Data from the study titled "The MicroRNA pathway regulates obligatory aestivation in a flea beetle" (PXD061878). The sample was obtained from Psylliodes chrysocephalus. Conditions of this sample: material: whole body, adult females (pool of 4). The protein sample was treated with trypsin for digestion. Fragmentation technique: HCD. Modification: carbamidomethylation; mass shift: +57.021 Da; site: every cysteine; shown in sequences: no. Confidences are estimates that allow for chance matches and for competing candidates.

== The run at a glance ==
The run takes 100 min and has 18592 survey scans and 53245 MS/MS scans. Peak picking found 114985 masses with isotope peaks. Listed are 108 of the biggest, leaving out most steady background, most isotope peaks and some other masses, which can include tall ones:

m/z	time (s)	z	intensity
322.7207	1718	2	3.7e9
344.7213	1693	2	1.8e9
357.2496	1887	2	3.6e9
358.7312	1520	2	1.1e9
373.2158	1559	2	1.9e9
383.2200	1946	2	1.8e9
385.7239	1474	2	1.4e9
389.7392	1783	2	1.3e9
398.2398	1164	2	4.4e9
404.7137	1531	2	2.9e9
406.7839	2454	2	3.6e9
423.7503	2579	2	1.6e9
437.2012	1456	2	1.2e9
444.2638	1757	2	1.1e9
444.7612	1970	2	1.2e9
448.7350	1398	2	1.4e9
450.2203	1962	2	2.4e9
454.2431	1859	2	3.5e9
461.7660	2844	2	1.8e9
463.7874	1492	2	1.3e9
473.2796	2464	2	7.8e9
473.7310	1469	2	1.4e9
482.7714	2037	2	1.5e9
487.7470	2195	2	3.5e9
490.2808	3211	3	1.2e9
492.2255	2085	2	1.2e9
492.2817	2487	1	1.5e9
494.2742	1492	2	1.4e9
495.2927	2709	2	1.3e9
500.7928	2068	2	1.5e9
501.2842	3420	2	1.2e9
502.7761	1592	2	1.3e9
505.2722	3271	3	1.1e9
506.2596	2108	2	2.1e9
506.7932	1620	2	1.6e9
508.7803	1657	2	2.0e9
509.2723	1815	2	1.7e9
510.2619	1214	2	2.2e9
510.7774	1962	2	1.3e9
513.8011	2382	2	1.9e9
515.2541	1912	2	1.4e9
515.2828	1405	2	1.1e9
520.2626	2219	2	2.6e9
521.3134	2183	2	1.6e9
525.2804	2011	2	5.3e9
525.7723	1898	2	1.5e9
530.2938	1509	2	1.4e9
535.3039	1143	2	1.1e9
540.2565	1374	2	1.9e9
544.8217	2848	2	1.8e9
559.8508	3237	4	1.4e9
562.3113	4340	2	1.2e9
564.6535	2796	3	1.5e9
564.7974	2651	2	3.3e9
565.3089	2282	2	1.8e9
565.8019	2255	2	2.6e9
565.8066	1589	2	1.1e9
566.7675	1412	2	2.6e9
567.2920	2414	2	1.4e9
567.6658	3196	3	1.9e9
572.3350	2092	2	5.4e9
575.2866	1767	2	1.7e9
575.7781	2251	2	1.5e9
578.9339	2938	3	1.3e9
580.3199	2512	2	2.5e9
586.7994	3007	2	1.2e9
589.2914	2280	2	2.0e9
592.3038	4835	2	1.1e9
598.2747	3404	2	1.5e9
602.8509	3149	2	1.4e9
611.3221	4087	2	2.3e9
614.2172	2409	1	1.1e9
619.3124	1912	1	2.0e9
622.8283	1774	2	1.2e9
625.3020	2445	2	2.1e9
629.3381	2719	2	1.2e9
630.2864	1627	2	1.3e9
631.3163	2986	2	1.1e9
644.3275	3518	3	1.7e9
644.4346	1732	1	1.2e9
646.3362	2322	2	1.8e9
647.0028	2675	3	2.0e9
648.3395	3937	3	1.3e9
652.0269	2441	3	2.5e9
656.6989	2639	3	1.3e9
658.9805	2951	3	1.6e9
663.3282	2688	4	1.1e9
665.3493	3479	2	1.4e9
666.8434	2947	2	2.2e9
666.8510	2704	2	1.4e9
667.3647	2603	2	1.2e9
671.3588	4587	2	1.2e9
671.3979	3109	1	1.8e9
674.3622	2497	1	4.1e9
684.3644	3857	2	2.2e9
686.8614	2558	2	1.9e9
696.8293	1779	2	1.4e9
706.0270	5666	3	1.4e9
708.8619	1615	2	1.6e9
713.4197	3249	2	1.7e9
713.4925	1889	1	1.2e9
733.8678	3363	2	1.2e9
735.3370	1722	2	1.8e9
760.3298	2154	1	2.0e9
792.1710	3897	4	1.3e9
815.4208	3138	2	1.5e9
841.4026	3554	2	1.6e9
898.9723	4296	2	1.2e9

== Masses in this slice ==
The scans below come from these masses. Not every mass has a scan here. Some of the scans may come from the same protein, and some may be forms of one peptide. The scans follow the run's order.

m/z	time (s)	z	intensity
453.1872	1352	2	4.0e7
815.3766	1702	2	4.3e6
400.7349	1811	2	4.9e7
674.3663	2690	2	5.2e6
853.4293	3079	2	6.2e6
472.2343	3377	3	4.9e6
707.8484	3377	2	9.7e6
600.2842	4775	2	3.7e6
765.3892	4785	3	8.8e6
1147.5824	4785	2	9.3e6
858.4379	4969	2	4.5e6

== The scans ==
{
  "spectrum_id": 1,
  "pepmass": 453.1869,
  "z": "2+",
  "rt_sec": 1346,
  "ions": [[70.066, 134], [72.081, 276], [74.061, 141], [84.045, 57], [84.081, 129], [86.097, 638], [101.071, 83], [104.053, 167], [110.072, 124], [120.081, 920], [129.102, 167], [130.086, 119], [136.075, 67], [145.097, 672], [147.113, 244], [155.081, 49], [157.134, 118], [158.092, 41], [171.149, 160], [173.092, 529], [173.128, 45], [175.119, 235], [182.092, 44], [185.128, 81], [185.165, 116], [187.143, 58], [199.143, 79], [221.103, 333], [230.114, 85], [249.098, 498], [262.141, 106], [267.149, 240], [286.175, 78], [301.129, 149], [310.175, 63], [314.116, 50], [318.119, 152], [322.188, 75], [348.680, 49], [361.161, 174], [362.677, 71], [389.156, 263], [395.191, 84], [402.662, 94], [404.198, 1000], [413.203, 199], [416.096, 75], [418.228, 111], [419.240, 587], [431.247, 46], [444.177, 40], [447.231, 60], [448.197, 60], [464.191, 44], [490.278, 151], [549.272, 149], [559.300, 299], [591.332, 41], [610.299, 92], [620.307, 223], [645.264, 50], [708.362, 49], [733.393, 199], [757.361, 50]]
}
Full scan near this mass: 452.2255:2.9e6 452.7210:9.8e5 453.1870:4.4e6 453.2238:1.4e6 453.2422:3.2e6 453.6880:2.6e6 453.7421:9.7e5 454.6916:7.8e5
Candidates, best first: unknown

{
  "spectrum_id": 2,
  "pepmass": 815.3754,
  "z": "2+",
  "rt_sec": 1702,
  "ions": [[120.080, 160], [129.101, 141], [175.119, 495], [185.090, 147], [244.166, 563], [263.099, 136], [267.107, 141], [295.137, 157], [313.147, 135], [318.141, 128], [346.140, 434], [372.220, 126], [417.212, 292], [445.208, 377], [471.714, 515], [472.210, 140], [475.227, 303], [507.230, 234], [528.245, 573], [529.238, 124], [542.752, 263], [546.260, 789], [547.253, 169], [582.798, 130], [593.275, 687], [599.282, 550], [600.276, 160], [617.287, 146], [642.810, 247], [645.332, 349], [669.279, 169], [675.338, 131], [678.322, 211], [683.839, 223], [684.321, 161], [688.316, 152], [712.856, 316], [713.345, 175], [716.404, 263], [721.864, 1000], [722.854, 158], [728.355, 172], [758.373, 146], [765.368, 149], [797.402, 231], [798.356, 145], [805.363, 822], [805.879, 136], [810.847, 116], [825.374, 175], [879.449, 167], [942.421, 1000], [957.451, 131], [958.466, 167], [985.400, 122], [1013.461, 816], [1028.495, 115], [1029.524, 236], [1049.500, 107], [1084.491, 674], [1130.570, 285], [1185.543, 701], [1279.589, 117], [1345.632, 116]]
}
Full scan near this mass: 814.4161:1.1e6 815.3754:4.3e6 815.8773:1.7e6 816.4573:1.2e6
Candidates, best first:
- [-17.0265]-QYAVTAAHCVAGNER (0.99)
Protein: Peptidase S1 domain-containing protein (PSYICH_LOCUS4044, A0A9P0GAJ6)
Fragment assignments: {"y1": 175.12, "a3": 318.14, "b3": 346.14, "a4": 417.21, "b4": 445.21, "y8(2+)": 471.71, "y4": 475.23, "y9(2+)": 507.23, "b5-H2O": 528.25, "b10(2+)": 542.75, "b5": 546.26, "y11(2+)": 593.28, "b6-H2O": 599.28, "b6": 617.29, "y12(2+)": 642.81, "y6": 645.33, "y13(2+)": 678.32, "y7": 805.36, "y8": 942.42, "y9": 1013.46, "b10": 1084.49, "y11": 1185.54}

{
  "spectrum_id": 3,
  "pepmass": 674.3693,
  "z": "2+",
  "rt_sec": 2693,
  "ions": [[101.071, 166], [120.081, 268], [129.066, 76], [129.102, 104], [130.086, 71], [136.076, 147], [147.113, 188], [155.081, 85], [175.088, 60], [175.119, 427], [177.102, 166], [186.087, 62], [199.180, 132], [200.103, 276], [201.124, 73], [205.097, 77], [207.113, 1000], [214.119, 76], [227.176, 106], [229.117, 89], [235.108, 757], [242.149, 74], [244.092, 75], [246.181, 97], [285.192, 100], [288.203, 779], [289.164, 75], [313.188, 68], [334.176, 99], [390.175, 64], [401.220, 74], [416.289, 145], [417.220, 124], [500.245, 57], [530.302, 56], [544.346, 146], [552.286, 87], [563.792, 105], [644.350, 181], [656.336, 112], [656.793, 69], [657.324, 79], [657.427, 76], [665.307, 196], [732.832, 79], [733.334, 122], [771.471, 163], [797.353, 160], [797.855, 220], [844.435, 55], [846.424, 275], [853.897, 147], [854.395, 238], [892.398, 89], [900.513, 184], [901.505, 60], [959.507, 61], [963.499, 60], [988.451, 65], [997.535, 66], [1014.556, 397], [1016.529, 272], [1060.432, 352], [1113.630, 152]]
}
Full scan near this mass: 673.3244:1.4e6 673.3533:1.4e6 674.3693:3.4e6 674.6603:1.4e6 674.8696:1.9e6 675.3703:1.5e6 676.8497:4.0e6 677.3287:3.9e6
Candidates, best first:
- SFVNENIQGLVK (0.99)
Protein: Tyrosine--tRNA ligase (PSYICH_LOCUS1925, A0A9P0G705)
Fragment assignments: {"immonium Q": 101.07, "immonium F": 120.08, "y1-H2O": 129.10, "y1-NH3": 130.09, "y1": 147.11, "a2": 207.11, "b2": 235.11, "y2": 246.18, "b3": 334.18, "y4": 416.29, "y5": 544.35, "y6": 657.43, "y7": 771.47, "y8": 900.51, "y9-NH3": 997.54, "y9": 1014.56, "y10": 1113.63}

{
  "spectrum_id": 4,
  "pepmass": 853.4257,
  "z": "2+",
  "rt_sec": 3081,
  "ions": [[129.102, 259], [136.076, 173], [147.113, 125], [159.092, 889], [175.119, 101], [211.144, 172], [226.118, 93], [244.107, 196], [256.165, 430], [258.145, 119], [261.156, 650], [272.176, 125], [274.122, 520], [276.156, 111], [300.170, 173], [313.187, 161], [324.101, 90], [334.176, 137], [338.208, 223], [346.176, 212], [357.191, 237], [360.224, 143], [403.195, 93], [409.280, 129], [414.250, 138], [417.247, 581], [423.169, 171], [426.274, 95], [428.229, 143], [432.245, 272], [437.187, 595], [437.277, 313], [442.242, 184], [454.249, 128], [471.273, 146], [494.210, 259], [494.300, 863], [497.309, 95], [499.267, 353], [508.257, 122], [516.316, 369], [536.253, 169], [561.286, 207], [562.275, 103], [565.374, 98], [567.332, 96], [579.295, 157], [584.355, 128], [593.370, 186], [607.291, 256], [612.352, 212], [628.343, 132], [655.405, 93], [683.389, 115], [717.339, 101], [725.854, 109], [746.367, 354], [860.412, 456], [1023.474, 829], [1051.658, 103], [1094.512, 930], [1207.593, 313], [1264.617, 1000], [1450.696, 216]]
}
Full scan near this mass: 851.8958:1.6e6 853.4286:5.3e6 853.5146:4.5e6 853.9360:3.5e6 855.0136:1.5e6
Candidates, best first:
- AALWGLAYNGQEGVEK (0.90)
Protein: (S)-2-hydroxy-acid oxidase (PSYICH_LOCUS1715, A0A9P0G381)
Fragment assignments: {"y1-H2O": 129.10, "immonium Y": 136.08, "y1": 147.11, "immonium W": 159.09, "internal WG": 244.11, "b3": 256.17, "y2-H2O": 258.15, "internal LW-CO": 272.18, "y2": 276.16, "internal LW": 300.17, "internal LWG": 357.19, "a4": 414.25, "internal ALWG": 428.23, "y4": 432.25, "b4": 442.24, "a5": 471.27, "b5": 499.27, "y5": 561.29, "a6": 584.36, "b6": 612.35, "b7": 683.39, "y13-NH3(2+)": 717.34, "y13(2+)": 725.85, "y7": 746.37, "y8": 860.41, "y9": 1023.47, "y10": 1094.51, "y11": 1207.59, "y12": 1264.62, "y13": 1450.70}

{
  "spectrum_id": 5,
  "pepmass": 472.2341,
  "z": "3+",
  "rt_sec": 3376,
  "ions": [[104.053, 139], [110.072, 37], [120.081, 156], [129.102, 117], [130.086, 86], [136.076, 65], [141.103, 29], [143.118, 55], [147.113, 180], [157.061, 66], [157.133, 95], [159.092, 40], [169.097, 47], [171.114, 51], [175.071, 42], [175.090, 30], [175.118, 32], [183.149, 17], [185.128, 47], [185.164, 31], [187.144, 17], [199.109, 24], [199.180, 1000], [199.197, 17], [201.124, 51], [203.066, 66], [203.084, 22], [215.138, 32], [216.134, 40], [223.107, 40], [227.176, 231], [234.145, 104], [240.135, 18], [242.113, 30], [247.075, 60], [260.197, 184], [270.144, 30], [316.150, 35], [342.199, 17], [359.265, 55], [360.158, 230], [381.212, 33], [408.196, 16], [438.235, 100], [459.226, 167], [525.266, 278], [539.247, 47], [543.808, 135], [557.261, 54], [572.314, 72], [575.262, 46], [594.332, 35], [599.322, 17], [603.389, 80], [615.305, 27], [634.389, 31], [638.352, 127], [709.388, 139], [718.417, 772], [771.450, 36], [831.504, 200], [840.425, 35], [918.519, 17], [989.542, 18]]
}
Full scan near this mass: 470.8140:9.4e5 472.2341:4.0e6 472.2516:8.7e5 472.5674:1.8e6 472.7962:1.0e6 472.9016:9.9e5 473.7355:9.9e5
Candidates, best first:
- SDLSTAMALSGFSK (0.99)
Protein: (S)-2-hydroxy-acid oxidase (PSYICH_LOCUS1715, A0A9P0G381)
Fragment assignments: {"immonium M": 104.05, "immonium F": 120.08, "y1-H2O": 129.10, "y1-NH3": 130.09, "y1": 147.11, "a2": 175.07, "b2": 203.07, "y2-H2O": 216.13, "y2": 234.15, "b3": 316.15, "y3": 381.21, "y4": 438.24, "y5": 525.27, "b6-H2O": 557.26, "b6": 575.26, "y6": 638.35, "y7": 709.39, "y8": 840.43}

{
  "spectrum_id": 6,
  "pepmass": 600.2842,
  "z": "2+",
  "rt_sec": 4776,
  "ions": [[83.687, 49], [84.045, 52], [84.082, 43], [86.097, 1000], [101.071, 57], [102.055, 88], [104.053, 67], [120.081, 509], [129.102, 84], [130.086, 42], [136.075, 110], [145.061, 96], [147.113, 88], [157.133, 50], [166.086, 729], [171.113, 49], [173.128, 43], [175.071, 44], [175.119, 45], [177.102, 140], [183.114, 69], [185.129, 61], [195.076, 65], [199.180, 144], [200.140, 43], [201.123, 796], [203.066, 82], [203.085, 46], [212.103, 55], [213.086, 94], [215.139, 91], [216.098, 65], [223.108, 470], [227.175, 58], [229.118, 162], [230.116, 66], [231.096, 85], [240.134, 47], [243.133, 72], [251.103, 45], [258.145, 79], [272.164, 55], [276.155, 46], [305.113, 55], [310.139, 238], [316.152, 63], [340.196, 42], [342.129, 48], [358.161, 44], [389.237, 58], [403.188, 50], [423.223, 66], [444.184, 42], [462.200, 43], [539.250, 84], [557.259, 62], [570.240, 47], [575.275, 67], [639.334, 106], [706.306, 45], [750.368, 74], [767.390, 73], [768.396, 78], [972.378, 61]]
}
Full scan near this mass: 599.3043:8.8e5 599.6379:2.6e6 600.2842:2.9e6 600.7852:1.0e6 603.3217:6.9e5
Against scan 5, the neutral mass is about 215.13 Da lighter. Shared peaks include that scan's b2 and b3. Shifted by that mass: scan 5's y3 to 166.09 (y1 here), y4 to 223.11 (y2 here), y5 to 310.14 (y3 here), y6 to 423.22 (y4 here).
Candidates, best first:
- SDLSTAMALSGF (0.99)
Protein: (S)-2-hydroxy-acid oxidase (PSYICH_LOCUS1715, A0A9P0G381)
Fragment assignments: {"immonium L/I": 86.10, "immonium M": 104.05, "immonium F": 120.08, "internal SG": 145.06, "internal AL-CO": 157.13, "y1": 166.09, "internal LS-CO": 173.13, "a2": 175.07, "internal LS-H2O": 183.11, "internal AL": 185.13, "internal LS": 201.12, "b2": 203.07, "internal AM": 203.09, "y2": 223.11, "internal DL": 229.12, "internal LSG-H2O": 240.13, "internal LSG": 258.15, "y3": 310.14, "b3": 316.15, "y4": 423.22, "b6-H2O": 557.26, "b7": 706.31}

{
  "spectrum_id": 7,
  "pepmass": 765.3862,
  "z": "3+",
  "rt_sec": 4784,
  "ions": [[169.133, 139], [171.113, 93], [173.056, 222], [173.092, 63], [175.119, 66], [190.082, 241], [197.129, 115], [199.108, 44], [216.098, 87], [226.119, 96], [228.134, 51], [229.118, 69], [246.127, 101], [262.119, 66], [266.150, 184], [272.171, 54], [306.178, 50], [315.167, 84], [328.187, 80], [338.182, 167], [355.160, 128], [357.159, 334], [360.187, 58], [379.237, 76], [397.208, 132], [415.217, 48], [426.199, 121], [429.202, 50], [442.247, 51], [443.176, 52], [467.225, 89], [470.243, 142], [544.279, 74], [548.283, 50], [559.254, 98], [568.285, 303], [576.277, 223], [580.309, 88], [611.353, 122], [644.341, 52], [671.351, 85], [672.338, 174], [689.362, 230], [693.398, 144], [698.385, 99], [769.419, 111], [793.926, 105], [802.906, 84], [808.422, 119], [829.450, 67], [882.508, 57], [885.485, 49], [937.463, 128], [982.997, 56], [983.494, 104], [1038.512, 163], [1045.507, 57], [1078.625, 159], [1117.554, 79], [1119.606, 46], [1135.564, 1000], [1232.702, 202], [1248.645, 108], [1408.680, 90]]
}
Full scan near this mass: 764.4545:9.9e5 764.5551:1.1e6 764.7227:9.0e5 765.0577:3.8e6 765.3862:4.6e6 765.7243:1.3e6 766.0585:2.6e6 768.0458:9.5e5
Candidates, best first:
- FNTNVIPVCLPTEDLLEYR as its M+1 isotope (0.90)
Protein: Peptidase S1 domain-containing protein (PSYICH_LOCUS4044, A0A9P0GAJ6)
Fragment assignments: {"internal PV-CO": 169.13, "internal PT-CO": 171.11, "y1": 175.12, "internal PV": 197.13, "internal PT": 199.11, "internal NT": 216.10, "internal DL": 229.12, "b2": 262.12, "internal TNV": 315.17, "y2": 338.18, "internal PVC": 357.16, "internal PTED": 443.18, "y3": 467.23, "internal IPVC": 470.24, "a5": 548.28, "b5-NH3": 559.25, "y9(2+)": 568.29, "b5": 576.28, "y4": 580.31, "y16(3+)": 644.34, "b6-H2O": 671.35, "b6-NH3": 672.34, "b6": 689.36, "y5": 693.40, "y13(2+)": 802.91, "y6": 808.42, "b8": 885.49, "y7": 937.46, "y8": 1038.51, "b9": 1045.51, "y9-H2O": 1117.55, "y9": 1135.56, "y10": 1248.65, "y11": 1408.68}

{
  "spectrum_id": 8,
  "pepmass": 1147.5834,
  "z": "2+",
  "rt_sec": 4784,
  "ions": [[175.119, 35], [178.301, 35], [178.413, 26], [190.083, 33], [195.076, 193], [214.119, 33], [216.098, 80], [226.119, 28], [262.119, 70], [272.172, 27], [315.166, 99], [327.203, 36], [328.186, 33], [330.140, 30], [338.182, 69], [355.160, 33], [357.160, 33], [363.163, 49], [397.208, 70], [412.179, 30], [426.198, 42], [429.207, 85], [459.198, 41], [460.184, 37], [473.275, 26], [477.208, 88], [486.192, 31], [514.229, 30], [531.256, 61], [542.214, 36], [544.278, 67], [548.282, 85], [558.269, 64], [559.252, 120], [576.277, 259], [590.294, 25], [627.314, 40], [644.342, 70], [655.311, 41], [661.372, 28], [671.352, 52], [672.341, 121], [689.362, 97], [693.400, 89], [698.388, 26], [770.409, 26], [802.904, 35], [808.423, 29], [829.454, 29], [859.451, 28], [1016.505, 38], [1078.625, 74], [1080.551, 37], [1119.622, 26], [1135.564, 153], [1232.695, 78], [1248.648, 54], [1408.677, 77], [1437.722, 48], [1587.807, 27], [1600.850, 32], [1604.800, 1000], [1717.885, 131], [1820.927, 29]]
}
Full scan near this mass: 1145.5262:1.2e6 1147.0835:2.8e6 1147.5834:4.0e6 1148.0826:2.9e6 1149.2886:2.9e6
Candidates, best first:
- FNTNVIPVCLPTEDLLEYR as its M+1 isotope (0.99)
Protein: Peptidase S1 domain-containing protein (PSYICH_LOCUS4044, A0A9P0GAJ6)
Fragment assignments: {"y1": 175.12, "internal NV": 214.12, "internal NT": 216.10, "b2": 262.12, "internal TNV": 315.17, "internal NVI": 327.20, "internal NTN": 330.14, "y2": 338.18, "internal PVC": 357.16, "b3": 363.16, "internal NTNV": 429.21, "b4-H2O": 459.20, "b4-NH3": 460.18, "b4": 477.21, "a5": 548.28, "b5-H2O": 558.27, "b5-NH3": 559.25, "b5": 576.28, "a6": 661.37, "b6-H2O": 671.35, "b6-NH3": 672.34, "b6": 689.36, "y5": 693.40, "y13(2+)": 802.90, "y6": 808.42, "y14(2+)": 859.45, "y9": 1135.56, "y10": 1248.65, "y11": 1408.68, "y13": 1604.80, "y14": 1717.89}

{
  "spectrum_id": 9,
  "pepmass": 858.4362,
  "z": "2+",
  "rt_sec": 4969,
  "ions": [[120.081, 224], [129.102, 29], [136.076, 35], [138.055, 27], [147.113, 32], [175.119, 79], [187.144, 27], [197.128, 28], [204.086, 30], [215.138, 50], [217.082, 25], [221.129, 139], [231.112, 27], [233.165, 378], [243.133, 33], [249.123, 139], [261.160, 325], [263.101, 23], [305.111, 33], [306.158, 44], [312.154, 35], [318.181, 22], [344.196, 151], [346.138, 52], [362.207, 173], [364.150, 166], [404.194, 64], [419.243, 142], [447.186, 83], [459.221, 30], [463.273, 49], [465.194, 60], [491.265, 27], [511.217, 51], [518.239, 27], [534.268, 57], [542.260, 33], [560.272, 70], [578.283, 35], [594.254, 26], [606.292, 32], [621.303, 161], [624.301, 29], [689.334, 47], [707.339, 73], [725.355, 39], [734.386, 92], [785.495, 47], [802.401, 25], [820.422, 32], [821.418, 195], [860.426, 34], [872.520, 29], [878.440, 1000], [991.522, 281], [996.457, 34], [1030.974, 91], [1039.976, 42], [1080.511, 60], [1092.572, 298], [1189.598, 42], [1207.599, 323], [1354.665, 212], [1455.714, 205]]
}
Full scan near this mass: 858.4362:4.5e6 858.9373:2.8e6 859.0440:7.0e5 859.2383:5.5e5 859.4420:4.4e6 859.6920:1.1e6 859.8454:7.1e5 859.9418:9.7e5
Candidates, best first:
- LFTFDTIGSISDLMR (0.99)
Protein: Tyrosine--tRNA ligase (PSYICH_LOCUS1925, A0A9P0G705)
Fragment assignments: {"immonium F": 120.08, "y1": 175.12, "internal TI-CO": 187.14, "internal TI-H2O": 197.13, "internal TI": 215.14, "internal DT": 217.08, "internal FT-CO": 221.13, "internal FT-H2O": 231.11, "a2": 233.17, "internal FT": 249.12, "b2": 261.16, "internal FD": 263.10, "y2": 306.16, "b3-H2O": 344.20, "internal TFD-H2O": 346.14, "b3": 362.21, "internal TFD": 364.15, "y3": 419.24, "internal TFDT": 465.19, "b4-H2O": 491.27, "internal FTFD": 511.22, "y4": 534.27, "b5-H2O": 606.29, "y5": 621.30, "b5": 624.30, "b6-H2O": 707.34, "b6": 725.36, "y6": 734.39, "b7-H2O": 820.42, "y7": 821.42, "y8-H2O": 860.43, "y8": 878.44, "y9": 991.52, "y10": 1092.57, "y11-H2O": 1189.60, "y11": 1207.60, "y12": 1354.67, "y13": 1455.71}

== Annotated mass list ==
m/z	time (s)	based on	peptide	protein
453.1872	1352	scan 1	unknown	-
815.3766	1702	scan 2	[-17.0265]-QYAVTAAHCVAGNER	Peptidase S1 domain-containing protein (A0A9P0GAJ6)
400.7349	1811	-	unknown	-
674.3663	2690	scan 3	SFVNENIQGLVK	Tyrosine--tRNA ligase (A0A9P0G705)
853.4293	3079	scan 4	AALWGLAYNGQEGVEK	(S)-2-hydroxy-acid oxidase (A0A9P0G381)
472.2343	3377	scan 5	SDLSTAMALSGFSK	(S)-2-hydroxy-acid oxidase (A0A9P0G381)
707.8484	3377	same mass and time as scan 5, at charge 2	SDLSTAMALSGFSK	(S)-2-hydroxy-acid oxidase (A0A9P0G381)
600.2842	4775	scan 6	SDLSTAMALSGF	(S)-2-hydroxy-acid oxidase (A0A9P0G381)
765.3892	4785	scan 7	FNTNVIPVCLPTEDLLEYR as its M+1 isotope	Peptidase S1 domain-containing protein (A0A9P0GAJ6)
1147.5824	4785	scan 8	FNTNVIPVCLPTEDLLEYR as its M+1 isotope	Peptidase S1 domain-containing protein (A0A9P0GAJ6)
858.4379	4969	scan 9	LFTFDTIGSISDLMR	Tyrosine--tRNA ligase (A0A9P0G705)

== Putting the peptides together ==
- Scans 2, 7 and 8: 2 peptides of Peptidase S1 domain-containing protein (PSYICH_LOCUS4044, A0A9P0GAJ6). These scans cover residues 88-102 and 160-178 of its 369 residues.
- Scans 3 and 9: 2 peptides of Tyrosine--tRNA ligase (PSYICH_LOCUS1925, A0A9P0G705). These scans cover residues 117-128 and 303-317 of its 459 residues.
- Scans 4, 5 and 6: 3 peptides of (S)-2-hydroxy-acid oxidase (PSYICH_LOCUS1715, A0A9P0G381). These scans cover residues 313-328 and 335-348 of its 366 residues.